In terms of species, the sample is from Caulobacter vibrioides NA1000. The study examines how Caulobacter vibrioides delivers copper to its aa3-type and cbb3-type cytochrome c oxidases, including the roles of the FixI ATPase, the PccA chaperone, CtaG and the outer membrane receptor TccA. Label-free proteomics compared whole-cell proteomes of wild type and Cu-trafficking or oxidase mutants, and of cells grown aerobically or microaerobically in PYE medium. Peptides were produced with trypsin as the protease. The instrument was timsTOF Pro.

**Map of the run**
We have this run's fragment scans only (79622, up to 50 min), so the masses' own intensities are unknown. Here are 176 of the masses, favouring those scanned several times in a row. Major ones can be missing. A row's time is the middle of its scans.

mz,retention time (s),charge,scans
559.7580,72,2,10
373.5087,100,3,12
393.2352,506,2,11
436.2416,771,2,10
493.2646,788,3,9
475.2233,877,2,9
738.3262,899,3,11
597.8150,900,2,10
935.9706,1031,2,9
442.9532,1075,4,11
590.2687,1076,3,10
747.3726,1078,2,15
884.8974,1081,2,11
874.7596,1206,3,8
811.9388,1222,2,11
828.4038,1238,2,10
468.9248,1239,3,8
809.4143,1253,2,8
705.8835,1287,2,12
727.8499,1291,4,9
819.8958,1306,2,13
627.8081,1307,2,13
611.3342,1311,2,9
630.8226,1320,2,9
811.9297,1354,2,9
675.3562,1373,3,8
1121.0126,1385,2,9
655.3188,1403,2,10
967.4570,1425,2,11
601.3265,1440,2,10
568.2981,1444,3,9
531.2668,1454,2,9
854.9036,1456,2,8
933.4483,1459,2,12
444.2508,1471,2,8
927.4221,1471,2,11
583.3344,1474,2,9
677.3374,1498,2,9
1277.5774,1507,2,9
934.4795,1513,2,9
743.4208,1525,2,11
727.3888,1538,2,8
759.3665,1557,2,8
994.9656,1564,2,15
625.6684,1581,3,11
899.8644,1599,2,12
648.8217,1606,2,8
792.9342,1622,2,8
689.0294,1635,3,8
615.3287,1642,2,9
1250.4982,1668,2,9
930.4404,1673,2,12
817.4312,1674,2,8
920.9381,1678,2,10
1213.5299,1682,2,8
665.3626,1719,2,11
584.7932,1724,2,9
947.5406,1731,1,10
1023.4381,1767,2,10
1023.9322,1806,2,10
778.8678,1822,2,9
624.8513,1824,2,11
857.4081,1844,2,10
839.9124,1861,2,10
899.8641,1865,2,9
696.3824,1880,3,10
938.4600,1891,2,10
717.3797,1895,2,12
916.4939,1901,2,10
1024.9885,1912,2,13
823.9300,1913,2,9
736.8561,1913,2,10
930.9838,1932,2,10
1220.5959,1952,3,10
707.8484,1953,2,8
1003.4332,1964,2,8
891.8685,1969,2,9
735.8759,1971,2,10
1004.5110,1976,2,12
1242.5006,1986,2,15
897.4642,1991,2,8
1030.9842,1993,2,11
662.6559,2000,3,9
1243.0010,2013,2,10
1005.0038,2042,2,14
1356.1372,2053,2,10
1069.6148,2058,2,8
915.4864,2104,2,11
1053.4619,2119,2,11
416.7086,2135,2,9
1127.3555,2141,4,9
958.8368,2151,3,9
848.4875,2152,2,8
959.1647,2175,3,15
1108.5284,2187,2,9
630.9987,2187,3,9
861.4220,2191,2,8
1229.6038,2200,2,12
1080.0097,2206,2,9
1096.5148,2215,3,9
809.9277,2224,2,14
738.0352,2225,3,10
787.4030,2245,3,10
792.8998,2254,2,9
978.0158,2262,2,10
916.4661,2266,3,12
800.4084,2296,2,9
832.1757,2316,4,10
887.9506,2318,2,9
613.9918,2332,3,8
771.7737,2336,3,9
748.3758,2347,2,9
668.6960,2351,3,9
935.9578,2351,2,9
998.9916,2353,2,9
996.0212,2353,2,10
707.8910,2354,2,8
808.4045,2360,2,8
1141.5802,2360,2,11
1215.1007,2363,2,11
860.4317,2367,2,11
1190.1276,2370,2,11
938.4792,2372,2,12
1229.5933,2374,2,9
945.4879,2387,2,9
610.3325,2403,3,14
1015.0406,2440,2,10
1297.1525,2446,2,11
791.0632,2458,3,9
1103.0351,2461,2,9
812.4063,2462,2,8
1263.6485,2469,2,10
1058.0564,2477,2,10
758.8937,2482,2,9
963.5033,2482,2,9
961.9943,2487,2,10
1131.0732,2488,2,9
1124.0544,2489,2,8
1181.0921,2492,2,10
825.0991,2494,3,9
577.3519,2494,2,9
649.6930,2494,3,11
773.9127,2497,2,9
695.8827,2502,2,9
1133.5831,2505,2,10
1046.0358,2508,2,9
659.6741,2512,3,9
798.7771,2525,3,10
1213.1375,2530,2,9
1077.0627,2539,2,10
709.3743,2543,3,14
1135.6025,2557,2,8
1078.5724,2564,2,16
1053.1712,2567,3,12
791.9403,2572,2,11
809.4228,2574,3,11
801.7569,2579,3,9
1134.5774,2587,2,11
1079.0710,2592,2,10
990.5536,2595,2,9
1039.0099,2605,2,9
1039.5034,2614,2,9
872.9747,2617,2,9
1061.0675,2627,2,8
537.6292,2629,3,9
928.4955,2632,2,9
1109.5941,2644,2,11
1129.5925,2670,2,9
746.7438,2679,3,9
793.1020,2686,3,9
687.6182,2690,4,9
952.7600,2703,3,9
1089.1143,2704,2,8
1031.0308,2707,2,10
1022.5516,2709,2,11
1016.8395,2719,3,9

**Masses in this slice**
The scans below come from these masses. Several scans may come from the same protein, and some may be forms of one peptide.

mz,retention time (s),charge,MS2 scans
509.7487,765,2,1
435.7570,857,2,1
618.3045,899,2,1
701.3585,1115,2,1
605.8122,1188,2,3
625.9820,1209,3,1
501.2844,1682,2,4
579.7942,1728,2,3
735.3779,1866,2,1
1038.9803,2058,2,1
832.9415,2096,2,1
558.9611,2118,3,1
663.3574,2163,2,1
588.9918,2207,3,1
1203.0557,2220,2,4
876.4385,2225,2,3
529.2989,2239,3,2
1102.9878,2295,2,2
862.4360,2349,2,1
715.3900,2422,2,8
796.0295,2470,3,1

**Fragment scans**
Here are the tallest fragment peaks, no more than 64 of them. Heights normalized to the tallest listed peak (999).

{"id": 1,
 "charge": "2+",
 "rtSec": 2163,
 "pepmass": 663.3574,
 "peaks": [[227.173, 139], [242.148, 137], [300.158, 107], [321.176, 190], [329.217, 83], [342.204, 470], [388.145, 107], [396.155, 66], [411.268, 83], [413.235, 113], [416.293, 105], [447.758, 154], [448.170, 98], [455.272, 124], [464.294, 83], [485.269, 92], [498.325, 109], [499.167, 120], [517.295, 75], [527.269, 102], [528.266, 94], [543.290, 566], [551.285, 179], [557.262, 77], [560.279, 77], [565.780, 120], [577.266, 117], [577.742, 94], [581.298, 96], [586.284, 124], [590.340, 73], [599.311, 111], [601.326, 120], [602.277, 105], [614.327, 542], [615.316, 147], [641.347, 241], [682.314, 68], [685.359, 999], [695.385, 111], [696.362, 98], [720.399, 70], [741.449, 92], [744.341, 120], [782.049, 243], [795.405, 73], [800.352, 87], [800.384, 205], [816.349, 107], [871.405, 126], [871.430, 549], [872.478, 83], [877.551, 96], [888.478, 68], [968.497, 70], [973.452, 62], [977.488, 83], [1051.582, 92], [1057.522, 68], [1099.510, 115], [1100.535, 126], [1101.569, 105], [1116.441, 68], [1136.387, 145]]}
Peak labels: 227.173: b2, 342.204: b3, 413.235: int(LDLA), 543.290: y5, 614.327: y6, 641.347: b6, 685.359: y7, 800.384: y8, 871.430: y9
Peptide candidates:
* LLDLADAAPAEAR (very strong, 99%)
Protein: Uncharacterized protein (CCNA_00236, A0A0H3C339)

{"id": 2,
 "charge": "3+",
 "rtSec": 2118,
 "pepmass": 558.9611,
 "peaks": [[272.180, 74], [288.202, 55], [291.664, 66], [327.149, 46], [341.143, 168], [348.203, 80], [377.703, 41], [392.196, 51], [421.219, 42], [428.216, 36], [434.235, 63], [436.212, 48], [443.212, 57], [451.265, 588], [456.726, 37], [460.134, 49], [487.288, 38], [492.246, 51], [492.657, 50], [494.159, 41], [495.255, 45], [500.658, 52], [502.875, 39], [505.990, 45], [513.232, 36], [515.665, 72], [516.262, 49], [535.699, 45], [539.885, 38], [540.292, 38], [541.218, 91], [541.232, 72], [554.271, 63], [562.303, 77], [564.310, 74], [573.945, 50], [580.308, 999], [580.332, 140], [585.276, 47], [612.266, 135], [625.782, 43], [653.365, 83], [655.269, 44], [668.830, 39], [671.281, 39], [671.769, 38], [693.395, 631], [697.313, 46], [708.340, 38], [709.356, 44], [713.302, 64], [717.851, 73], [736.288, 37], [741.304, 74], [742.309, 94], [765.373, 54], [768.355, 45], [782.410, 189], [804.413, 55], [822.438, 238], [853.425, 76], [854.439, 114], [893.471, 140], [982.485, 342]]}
Peak labels: 288.202: y2, 291.664: b5^2+, 341.143: int(PQD), 434.235: y3-17, 443.212: int(EAEI), 451.265: y3, 562.303: y4-18, 564.310: b5-18, 580.308: y4, 612.266: int(PQDAEA), 653.365: b6, 668.830: y11^2+, 693.395: y5, 708.340: y12-18^2+, 765.373: b7-17, 782.410: b7, 804.413: y6-18, 822.438: y6, 893.471: y7, 982.485: b9
Peptide candidates:
* LKPQDAEAEIEYLR (very strong, 99%)
Protein: Uncharacterized protein (CCNA_00236, A0A0H3C339)

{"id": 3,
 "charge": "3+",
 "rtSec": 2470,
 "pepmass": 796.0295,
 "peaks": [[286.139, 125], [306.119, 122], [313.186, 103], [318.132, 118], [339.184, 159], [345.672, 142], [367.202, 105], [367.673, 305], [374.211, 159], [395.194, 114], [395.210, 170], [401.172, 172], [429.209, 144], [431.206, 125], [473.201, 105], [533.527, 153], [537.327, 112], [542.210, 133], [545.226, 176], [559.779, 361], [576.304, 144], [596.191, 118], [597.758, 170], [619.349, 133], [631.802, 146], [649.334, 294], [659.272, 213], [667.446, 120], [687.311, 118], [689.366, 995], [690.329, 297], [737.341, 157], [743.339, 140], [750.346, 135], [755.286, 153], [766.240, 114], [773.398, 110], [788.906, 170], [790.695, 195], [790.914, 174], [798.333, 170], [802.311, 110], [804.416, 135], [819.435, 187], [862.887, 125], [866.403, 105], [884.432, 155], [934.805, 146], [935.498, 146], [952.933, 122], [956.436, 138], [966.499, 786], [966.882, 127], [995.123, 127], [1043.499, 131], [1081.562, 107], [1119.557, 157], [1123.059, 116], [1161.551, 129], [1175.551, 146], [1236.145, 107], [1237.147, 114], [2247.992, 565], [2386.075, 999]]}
Peak labels: 345.672: y6^2+, 367.673: b7^2+, 395.210: y3, 559.779: y9^2+, 597.758: b11-17^2+, 631.802: y11^2+, 687.311: y12-17^2+, 690.329: y6, 750.346: y20^3+, 1175.551: y10, 2386.075: precursor
Peptide candidates:
* HPEAVEAMMQSGWEIASHGYR (strong, 90%)
Protein: Chitooligosaccharide deacetylase (CCNA_02688, A0A0H3CB99)

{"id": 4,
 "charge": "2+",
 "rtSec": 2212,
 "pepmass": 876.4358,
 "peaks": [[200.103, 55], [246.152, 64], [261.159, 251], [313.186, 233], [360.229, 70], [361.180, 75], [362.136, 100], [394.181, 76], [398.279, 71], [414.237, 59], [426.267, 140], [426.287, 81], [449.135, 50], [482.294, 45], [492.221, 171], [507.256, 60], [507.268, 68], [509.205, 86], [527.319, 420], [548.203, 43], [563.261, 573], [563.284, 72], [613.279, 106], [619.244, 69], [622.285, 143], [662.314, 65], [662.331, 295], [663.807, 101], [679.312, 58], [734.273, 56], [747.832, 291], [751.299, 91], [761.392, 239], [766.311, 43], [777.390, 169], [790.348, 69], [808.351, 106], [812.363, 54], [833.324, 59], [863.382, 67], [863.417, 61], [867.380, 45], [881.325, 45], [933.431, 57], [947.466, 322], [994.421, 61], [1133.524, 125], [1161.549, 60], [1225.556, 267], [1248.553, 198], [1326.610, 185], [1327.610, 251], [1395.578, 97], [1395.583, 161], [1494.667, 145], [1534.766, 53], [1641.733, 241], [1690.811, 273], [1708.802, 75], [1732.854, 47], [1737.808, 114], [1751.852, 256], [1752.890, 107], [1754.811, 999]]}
Peak labels: 200.103: b2, 313.186: b3, 398.279: a4, 426.267: b4, 527.319: b5, 613.279: y10^2+, 663.807: y11^2+, 734.273: y6-17, 751.299: y6, 1161.549: y10-64, 1225.556: y10, 1326.610: y11, 1327.610: y11 isotope, 1534.766: y13-18
Peptide candidates:
* AQLITPYTLEANDM[Oxidation]R (strong, 90%)
Protein: Chitooligosaccharide deacetylase (CCNA_02688, A0A0H3CB99)

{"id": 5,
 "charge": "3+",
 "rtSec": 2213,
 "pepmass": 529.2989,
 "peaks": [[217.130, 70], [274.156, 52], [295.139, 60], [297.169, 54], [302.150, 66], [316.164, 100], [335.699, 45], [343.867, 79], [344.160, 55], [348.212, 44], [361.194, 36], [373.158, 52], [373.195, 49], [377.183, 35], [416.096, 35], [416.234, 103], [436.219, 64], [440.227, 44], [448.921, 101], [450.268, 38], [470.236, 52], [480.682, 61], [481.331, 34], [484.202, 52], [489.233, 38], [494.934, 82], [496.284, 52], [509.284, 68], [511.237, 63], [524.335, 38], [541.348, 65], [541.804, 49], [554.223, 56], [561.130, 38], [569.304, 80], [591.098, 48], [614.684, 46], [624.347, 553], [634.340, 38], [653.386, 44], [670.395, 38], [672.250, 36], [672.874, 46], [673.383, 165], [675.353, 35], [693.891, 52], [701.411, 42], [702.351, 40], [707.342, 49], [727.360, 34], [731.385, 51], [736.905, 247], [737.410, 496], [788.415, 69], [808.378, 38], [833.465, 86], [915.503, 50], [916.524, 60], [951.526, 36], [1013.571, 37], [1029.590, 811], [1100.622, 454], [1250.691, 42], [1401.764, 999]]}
Peak labels: 302.150: int(GPF), 316.164: int(PFA), 335.699: y5^2+, 448.921: y11^3+, 489.233: int(PVYE), 496.284: int(EPLR), 524.335: y4-17, 541.348: y4, 541.804: y9-18^2+, 624.347: y10^2+, 653.386: y5-17, 670.395: y5, 672.874: y11^2+, 675.353: int(PFAPVY), 736.905: y13^2+, 833.465: y6, 915.503: y7-17, 1029.590: y8, 1100.622: y9, 1401.764: y12
Peptide candidates:
* IAGPFAPVYEPLRR (very strong, 99%)
Protein: Methyl-accepting chemotaxis protein (CCNA_02935, A0A0H3CDH1)

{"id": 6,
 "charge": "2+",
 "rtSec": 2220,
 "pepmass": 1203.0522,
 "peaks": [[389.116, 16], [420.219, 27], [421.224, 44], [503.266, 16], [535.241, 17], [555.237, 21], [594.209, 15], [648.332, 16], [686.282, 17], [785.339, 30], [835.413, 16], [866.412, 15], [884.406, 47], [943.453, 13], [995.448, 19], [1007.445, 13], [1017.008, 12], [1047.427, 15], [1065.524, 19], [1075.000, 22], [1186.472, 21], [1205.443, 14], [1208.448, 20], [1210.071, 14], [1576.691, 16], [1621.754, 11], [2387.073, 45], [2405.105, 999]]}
Peak labels: 420.219: y4, 535.241: y5, 648.332: y6, 686.282: b8, 785.339: b9, 866.412: b10-18, 884.406: b10, 1017.008: y21^2+, 2405.105: precursor
Peptide candidates:
* GEADQGGAVVGEAAQTMGQIDASSR (strong, 90%)
Protein: Methyl-accepting chemotaxis protein (CCNA_02935, A0A0H3CDH1)

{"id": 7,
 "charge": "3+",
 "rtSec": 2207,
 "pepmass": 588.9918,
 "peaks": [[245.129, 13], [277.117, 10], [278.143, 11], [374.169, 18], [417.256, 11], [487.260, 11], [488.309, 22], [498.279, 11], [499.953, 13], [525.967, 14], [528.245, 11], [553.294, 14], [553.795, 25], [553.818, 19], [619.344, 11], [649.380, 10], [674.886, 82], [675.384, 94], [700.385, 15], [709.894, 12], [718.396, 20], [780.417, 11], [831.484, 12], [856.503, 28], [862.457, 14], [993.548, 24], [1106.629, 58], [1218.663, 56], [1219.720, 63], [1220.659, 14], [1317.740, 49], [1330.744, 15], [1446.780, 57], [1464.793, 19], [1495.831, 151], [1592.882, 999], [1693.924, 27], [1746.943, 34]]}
Peak labels: 245.129: int(PF), 277.117: int(FE), 374.169: int(PFE), 488.309: y4, 528.245: b5-18, 553.818: y9^2+, 674.886: y11^2+, 675.384: y11^2+ isotope, 700.385: y6, 856.503: y7, 993.548: y8, 1106.629: y9, 1219.720: y10, 1330.744: y11-18, 1495.831: y12, 1592.882: y13, 1693.924: y14
Peptide candidates:
* ATPFELLHRPDLVEK (very strong, 99%)
Protein: Uncharacterized protein (CCNA_00236, A0A0H3C339)

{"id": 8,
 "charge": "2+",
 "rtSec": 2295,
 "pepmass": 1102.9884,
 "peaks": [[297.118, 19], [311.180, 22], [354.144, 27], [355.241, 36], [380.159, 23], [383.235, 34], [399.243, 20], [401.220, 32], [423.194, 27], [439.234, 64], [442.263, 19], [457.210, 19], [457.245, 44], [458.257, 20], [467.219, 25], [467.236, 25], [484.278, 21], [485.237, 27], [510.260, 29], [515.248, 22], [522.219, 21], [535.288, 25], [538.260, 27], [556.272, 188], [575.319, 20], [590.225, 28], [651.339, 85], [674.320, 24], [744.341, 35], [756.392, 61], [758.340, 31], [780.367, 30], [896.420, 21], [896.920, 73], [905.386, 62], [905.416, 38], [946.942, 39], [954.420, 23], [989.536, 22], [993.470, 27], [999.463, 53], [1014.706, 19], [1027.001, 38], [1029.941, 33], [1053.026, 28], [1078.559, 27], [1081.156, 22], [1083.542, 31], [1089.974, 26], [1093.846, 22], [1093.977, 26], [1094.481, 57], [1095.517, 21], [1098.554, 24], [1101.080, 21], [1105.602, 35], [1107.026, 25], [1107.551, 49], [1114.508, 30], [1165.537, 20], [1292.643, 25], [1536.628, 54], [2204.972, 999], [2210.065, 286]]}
Peak labels: 297.118: b3-18, 354.144: b4-18, 439.234: y3-18, 457.245: y3, 467.219: b5-18, 485.237: b5, 538.260: b6-18, 556.272: b6, 651.339: b7-18, 756.392: b8, 758.340: y6, 905.416: y7, 999.463: b11, 1029.941: y20-17^2+, 1093.977: precursor-18^2+, 1094.481: precursor-17^2+, 1114.508: b12, 1536.628: y14, 2204.972: precursor
Peptide candidates:
* EGQGLAISGGEDGEFGEDFYK (strong, 90%)
Protein: Methyl-accepting chemotaxis protein (CCNA_02935, A0A0H3CDH1)

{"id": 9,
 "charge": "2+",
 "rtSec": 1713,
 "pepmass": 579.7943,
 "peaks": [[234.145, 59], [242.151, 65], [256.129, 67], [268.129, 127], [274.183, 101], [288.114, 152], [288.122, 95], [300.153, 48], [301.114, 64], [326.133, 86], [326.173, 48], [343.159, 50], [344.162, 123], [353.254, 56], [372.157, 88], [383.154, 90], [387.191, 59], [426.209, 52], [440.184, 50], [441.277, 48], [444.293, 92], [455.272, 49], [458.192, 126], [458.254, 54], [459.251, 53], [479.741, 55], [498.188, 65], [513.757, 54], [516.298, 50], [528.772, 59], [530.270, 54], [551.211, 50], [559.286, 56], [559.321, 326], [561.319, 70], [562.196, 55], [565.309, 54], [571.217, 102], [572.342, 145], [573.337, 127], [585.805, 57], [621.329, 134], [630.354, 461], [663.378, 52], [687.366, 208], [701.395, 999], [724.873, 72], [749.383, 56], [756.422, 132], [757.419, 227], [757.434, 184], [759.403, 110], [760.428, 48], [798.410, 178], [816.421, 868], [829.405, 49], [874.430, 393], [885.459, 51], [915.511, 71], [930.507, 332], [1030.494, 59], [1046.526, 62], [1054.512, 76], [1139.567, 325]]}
Peak labels: 274.183: y2, 300.153: int(LDA), 326.133: b3-17, 343.159: b3, 440.184: b4-18, 444.293: y4, 458.192: b4, 513.757: y10-18^2+, 559.321: y5, 630.354: y6, 701.395: y7, 798.410: y8-18, 816.421: y8
Peptide candidates:
* NDLDAADAVVR (very strong, 99%)
Protein: Methyl-accepting chemotaxis protein (CCNA_02935, A0A0H3CDH1)

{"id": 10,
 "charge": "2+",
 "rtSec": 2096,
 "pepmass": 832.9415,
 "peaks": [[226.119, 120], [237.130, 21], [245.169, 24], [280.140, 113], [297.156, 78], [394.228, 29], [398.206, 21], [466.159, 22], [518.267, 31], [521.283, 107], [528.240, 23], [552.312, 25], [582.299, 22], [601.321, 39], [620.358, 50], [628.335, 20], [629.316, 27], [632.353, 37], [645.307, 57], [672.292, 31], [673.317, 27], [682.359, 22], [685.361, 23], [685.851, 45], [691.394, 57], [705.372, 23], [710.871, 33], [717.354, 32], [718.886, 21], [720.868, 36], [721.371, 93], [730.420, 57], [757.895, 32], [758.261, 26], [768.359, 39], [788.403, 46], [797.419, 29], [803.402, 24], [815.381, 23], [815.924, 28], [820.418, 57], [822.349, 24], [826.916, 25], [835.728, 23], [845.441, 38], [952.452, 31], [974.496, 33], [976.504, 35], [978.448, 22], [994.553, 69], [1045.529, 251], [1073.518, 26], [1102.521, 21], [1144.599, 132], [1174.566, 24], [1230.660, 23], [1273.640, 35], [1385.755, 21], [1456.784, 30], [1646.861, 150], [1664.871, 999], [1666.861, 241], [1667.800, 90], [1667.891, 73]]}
Peak labels: 280.140: b3, 518.267: y4, 521.283: b5, 620.358: b6, 691.394: b7, 730.420: y6, 788.403: y14-18^2+, 797.419: y14^2+, 803.402: b8-17, 820.418: b8, 845.441: y7, 974.496: y8, 1045.529: y9, 1144.599: y10, 1230.660: b12-18, 1385.755: y12, 1456.784: y13, 1664.871: precursor
Peptide candidates:
* AHALQVAEDVLTQNR (very strong, 99%)
Protein: Uncharacterized protein (CCNA_00236, A0A0H3C339)

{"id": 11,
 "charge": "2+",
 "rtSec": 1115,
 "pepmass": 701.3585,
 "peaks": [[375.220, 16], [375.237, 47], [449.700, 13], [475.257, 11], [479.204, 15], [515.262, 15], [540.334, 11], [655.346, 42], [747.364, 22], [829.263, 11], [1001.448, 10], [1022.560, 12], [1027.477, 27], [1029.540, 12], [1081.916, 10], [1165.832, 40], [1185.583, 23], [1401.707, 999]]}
Peak labels: 375.237: y3, 540.334: b5, 655.346: b6, 747.364: y6, 1001.448: y8-17, 1027.477: b9, 1185.583: y10-17, 1401.707: precursor
Peptide candidates:
* AQALRDEQDSLR (strong, 90%)
Protein: Methyl-accepting chemotaxis protein (CCNA_02935, A0A0H3CDH1)

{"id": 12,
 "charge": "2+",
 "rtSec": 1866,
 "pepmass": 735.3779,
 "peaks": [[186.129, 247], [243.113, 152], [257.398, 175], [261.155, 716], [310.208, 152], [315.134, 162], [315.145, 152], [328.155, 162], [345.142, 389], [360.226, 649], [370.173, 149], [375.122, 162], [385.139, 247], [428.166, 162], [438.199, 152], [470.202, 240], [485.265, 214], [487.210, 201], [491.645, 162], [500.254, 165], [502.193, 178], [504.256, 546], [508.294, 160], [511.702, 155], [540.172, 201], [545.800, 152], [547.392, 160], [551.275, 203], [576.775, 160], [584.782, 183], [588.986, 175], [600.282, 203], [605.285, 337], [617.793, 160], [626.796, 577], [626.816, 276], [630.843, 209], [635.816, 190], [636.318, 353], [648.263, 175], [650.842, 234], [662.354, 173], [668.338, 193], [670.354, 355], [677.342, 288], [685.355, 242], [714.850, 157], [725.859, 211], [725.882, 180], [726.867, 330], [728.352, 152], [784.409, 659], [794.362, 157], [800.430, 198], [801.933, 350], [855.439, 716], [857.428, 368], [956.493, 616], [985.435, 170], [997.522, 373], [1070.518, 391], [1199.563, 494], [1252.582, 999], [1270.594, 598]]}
Peak labels: none made
Peptide candidates: not identified
Seems to contain ions of: VVAENTANYFVGGK/2 at m/z 734.88, with 261.155: y3, 360.226: y4, 670.354: y6, 685.355: b7, 855.439: y8, 1199.563: y11

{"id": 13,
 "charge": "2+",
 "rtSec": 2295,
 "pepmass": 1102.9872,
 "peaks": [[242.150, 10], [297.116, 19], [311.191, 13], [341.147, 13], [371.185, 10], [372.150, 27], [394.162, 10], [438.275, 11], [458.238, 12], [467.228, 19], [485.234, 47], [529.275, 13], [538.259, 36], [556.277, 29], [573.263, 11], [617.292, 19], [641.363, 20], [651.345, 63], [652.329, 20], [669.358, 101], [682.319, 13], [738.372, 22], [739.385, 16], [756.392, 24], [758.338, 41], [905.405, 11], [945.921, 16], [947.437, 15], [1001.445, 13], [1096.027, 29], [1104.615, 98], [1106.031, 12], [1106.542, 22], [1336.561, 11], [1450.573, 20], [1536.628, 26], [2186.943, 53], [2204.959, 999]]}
The same precursor as scan 8 and at about the same time. Shared peaks include that scan's b5, b6, b8, y6, y7 and y14.
Peak labels: 242.150: int(GLA), 297.116: b3-18, 372.150: b4, 467.228: b5-18, 485.234: b5, 538.259: b6-18, 556.277: b6, 641.363: a7, 651.345: b7-18, 652.329: b7-17, 669.358: b7, 738.372: b8-18, 756.392: b8, 758.338: y6, 905.405: y7, 945.921: y18^2+, 1001.445: y19-17^2+, 1536.628: y14, 2204.959: precursor
Peptide candidates:
* EGQGLAISGGEDGEFGEDFYK (strong, 90%)
Protein: Methyl-accepting chemotaxis protein (CCNA_02935, A0A0H3CDH1)

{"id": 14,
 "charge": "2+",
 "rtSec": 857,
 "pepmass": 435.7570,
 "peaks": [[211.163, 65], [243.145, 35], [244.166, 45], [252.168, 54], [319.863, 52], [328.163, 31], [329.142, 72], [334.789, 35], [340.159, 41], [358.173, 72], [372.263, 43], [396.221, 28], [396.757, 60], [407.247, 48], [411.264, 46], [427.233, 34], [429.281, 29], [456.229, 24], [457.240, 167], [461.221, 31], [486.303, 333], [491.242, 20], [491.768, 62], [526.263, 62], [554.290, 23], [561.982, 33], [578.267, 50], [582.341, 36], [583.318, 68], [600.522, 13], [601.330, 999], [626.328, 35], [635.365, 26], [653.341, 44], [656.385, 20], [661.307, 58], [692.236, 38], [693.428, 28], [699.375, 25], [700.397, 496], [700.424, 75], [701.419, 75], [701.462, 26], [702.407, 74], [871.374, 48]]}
Peak labels: 243.145: int(GGK), 244.166: y2, 252.168: b3-18, 329.142: int(VDGG), 358.173: int(DGGK), 372.263: y3, 407.247: y8^2+, 429.281: y4, 486.303: y5, 583.318: y6-18, 601.330: y6, 700.397: y7
Peptide candidates:
* GLVDGGKPK (very strong, 99%)
Protein: Uncharacterized protein (CCNA_00236, A0A0H3C339)

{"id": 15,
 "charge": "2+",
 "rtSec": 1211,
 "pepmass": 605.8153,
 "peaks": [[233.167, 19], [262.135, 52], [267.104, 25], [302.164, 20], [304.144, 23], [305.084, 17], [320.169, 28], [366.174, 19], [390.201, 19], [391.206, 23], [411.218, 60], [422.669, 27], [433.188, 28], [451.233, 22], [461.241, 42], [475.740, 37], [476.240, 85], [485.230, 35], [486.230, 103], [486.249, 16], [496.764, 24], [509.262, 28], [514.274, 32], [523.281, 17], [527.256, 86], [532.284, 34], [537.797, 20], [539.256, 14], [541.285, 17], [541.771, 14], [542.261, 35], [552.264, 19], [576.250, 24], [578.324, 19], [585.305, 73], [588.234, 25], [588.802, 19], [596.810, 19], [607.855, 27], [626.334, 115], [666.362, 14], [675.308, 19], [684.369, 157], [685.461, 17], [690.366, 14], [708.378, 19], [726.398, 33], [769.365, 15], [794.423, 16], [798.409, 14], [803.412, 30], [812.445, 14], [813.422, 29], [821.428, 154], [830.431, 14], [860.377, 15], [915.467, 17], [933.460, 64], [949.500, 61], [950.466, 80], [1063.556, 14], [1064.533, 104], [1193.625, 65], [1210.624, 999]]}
Peak labels: 233.167: a2, 262.135: y2, 390.201: b3, 411.218: y7^2+, 475.740: y8^2+, 486.230: y4, 523.281: y9-18^2+, 527.256: b4, 532.284: y9^2+, 585.305: y5, 596.810: precursor-18^2+, 626.334: b5, 666.362: y6-18, 684.369: y6, 794.423: b7-18, 803.412: y7-18, 812.445: b7, 821.428: y7, 933.460: y8-17, 949.500: b8, 950.466: y8, 1063.556: y9, 1064.533: b9, 1210.624: precursor
Peptide candidates:
* FLEHVVSHDK (very strong, 99%)
Protein: Chitooligosaccharide deacetylase (CCNA_02688, A0A0H3CB99)

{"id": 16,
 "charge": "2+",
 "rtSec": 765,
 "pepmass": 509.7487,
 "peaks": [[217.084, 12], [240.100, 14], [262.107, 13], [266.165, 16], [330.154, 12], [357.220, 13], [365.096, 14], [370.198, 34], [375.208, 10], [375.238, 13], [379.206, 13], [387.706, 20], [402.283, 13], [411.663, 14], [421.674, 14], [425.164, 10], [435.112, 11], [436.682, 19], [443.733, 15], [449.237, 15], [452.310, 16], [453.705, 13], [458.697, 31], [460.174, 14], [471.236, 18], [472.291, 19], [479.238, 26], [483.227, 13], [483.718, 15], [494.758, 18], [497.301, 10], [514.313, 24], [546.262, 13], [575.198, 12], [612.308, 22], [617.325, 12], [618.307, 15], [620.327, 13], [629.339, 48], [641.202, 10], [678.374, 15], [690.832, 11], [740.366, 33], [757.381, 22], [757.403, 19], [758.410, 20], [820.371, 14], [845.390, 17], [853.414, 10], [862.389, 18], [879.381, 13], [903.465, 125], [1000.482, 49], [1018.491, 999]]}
Peak labels: 217.084: a2, 379.206: y6-17^2+, 514.313: y4-17, 575.198: b5, 629.339: y5-17, 757.403: y6-17, 903.465: y7, 1018.491: precursor
Peptide candidates:
* DEQDSLRR (strong, 90%)
Protein: Methyl-accepting chemotaxis protein (CCNA_02935, A0A0H3CDH1)

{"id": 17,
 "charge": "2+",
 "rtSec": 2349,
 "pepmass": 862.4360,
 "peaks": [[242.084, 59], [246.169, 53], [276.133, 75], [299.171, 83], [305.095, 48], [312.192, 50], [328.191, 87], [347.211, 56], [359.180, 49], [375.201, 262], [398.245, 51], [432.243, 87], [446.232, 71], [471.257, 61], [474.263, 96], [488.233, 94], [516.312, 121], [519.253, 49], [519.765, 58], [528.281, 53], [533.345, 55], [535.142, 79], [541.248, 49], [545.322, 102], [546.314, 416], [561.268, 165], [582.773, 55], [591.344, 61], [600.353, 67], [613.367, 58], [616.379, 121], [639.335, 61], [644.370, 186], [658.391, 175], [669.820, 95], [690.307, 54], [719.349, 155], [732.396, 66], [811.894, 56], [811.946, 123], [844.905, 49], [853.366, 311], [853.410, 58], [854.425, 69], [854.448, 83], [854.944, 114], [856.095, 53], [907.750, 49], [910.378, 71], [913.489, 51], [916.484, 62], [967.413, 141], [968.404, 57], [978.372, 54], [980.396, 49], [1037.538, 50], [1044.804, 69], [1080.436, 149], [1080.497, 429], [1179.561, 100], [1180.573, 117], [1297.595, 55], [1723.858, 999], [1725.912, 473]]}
Peak labels: 299.171: int(AVQ), 375.201: y3, 398.245: b4, 528.281: b5-17, 561.268: y5, 616.379: a6, 644.370: b6, 690.307: y6, 719.349: y12-17^2+, 853.366: y7, 967.413: y8, 1080.497: y9, 1179.561: y10, 1180.573: y10 isotope, 1723.858: precursor
Peptide candidates:
* VAVQFVLNYEEGAER (very strong, 99%)
Protein: Chitooligosaccharide deacetylase (CCNA_02688, A0A0H3CB99)

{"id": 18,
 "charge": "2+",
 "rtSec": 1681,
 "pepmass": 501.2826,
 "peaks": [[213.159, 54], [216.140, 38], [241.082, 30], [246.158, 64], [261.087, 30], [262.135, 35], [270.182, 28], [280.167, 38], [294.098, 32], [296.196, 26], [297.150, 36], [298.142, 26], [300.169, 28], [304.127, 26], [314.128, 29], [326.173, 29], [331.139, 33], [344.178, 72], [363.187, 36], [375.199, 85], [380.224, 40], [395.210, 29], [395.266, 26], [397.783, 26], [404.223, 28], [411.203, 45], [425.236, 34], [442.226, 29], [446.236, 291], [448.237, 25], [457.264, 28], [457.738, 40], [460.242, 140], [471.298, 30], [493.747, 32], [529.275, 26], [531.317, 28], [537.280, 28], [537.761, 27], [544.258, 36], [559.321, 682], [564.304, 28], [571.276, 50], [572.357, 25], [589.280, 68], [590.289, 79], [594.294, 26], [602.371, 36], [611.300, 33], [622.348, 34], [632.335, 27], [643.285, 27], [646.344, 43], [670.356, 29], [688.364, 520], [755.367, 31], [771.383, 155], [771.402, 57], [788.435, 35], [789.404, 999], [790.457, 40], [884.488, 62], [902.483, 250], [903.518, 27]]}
Peak labels: 213.159: b2, 246.158: y2, 280.167: y5^2+, 296.196: b3-18, 375.199: y3, 395.210: y7^2+, 425.236: b4-18, 446.236: y4, 457.264: int(LTEL), 559.321: y5, 670.356: y6-18, 688.364: y6, 771.402: y7-18, 789.404: y7, 884.488: y8-18, 902.483: y8
Peptide candidates:
* VLTELAEAR (strong, 90%)
Protein: Shikimate kinase (aroK, B8H331)

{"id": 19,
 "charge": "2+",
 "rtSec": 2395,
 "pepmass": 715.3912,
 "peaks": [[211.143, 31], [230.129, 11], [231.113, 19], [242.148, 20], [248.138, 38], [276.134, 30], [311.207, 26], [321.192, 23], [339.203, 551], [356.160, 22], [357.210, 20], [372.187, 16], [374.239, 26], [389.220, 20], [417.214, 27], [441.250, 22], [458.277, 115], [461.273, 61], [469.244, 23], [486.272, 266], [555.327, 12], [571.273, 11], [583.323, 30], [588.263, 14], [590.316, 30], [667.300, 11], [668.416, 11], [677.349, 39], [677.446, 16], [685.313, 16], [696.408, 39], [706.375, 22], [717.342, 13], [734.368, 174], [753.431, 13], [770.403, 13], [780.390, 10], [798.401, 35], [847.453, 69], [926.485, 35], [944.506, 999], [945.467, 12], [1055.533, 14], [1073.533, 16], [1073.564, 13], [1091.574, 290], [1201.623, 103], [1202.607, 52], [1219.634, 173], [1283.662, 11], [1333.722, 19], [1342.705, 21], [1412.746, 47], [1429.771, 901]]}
Peak labels: 211.143: int(PL), 242.148: b3, 311.207: a4, 321.192: b4-18, 339.203: b4, 486.272: b5, 677.349: y5, 706.375: precursor-18^2+, 753.431: b8, 926.485: y8-18, 944.506: y8, 1073.564: y9-18, 1091.574: y9, 1429.771: precursor
Peptide candidates:
* IAGPFAPVYEPLR (weak, 45%)
* IAGPFPAVYEPLR (very weak, 5%)
* something else (weak, 50%)
Protein: Methyl-accepting chemotaxis protein (CCNA_02935, A0A0H3CDH1), if the peptide is right

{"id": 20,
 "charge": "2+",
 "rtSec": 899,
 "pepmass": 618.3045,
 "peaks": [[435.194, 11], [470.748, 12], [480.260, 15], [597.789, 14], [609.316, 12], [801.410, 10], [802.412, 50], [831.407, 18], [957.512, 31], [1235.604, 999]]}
Peak labels: 435.194: b3, 470.748: y8-17^2+, 801.410: y7, 831.407: b7, 957.512: y8, 1235.604: precursor
Peptide candidates:
* YDRPVAETER (strong, 90%)
Protein: Methyl-accepting chemotaxis protein (CCNA_02935, A0A0H3CDH1)

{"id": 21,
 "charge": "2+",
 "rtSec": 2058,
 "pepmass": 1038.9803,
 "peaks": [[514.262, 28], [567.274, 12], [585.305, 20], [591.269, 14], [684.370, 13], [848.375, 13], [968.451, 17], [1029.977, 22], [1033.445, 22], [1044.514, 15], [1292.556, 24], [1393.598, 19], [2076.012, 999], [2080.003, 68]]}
Peak labels: 514.262: b6, 585.305: b7, 591.269: y5, 684.370: b8, 848.375: y8, 1029.977: precursor-18^2+, 1033.445: y11, 1044.514: b12, 1292.556: y14, 1393.598: y15
Peptide candidates:
* AAGSLNAVTGAMGGAAADADETR (strong, 90%)
Protein: Methyl-accepting chemotaxis protein (CCNA_02935, A0A0H3CDH1)

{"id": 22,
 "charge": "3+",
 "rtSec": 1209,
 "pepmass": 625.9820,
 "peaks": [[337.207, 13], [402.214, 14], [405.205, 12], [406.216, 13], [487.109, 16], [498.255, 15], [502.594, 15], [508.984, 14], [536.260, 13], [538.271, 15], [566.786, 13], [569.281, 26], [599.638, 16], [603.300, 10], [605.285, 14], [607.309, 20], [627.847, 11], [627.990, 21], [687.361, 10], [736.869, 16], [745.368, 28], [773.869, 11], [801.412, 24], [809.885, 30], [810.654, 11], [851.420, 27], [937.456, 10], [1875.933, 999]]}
Peak labels: 405.205: y3, 538.271: b9^2+, 569.281: y14^3+, 605.285: y5, 687.361: y11-18^2+, 801.412: y7, 851.420: b15^2+, 1875.933: precursor
Peptide candidates:
* GLAENRYDRPVAETER (strong, 90%)
Protein: Methyl-accepting chemotaxis protein (CCNA_02935, A0A0H3CDH1)

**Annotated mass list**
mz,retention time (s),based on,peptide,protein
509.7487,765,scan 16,DEQDSLRR,Methyl-accepting chemotaxis protein (A0A0H3CDH1)
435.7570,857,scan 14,GLVDGGKPK,Uncharacterized protein (A0A0H3C339)
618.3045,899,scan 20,YDRPVAETER,Methyl-accepting chemotaxis protein (A0A0H3CDH1)
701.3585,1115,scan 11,AQALRDEQDSLR,Methyl-accepting chemotaxis protein (A0A0H3CDH1)
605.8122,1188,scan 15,FLEHVVSHDK,Chitooligosaccharide deacetylase (A0A0H3CB99)
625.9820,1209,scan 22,GLAENRYDRPVAETER,Methyl-accepting chemotaxis protein (A0A0H3CDH1)
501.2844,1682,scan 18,VLTELAEAR,aroK
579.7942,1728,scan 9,NDLDAADAVVR,Methyl-accepting chemotaxis protein (A0A0H3CDH1)
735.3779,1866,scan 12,unlabelled,-
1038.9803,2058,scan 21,AAGSLNAVTGAMGGAAADADETR,Methyl-accepting chemotaxis protein (A0A0H3CDH1)
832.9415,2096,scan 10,AHALQVAEDVLTQNR,Uncharacterized protein (A0A0H3C339)
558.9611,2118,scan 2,LKPQDAEAEIEYLR,Uncharacterized protein (A0A0H3C339)
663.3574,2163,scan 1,LLDLADAAPAEAR,Uncharacterized protein (A0A0H3C339)
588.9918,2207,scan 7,ATPFELLHRPDLVEK,Uncharacterized protein (A0A0H3C339)
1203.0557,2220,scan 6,GEADQGGAVVGEAAQTMGQIDASSR,Methyl-accepting chemotaxis protein (A0A0H3CDH1)
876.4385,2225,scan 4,AQLITPYTLEANDM[Oxidation]R,Chitooligosaccharide deacetylase (A0A0H3CB99)
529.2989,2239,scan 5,IAGPFAPVYEPLRR,Methyl-accepting chemotaxis protein (A0A0H3CDH1)
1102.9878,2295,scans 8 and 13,EGQGLAISGGEDGEFGEDFYK,Methyl-accepting chemotaxis protein (A0A0H3CDH1)
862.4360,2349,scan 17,VAVQFVLNYEEGAER,Chitooligosaccharide deacetylase (A0A0H3CB99)
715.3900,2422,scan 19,IAGPFAPVYEPLR (only a guess),"Methyl-accepting chemotaxis protein (A0A0H3CDH1), if the peptide is right"
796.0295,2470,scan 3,HPEAVEAMMQSGWEIASHGYR,Chitooligosaccharide deacetylase (A0A0H3CB99)

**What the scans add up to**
- Scans 1, 2, 7, 10 and 14: 5 peptides of Uncharacterized protein (CCNA_00236, A0A0H3C339). These scans cover residues 28-42, 69-77, 115-129, 229-241 and 344-357 of its 565 residues.
- Scans 3, 4, 15 and 17: 4 peptides of Chitooligosaccharide deacetylase (CCNA_02688, A0A0H3CB99). These scans cover residues 25-39, 107-127, 201-215 and 271-280 of its 304 residues.
- Scans 5, 6, 8, 9, 11, 13, 16, 20, 21 and 22: 9 peptides of Methyl-accepting chemotaxis protein (CCNA_02935, A0A0H3CDH1). These scans cover residues 64-74, 147-167, 362-377, 398-410, 452-465, 516-538 and 546-570 of its 737 residues. Scan 19 may belong here too.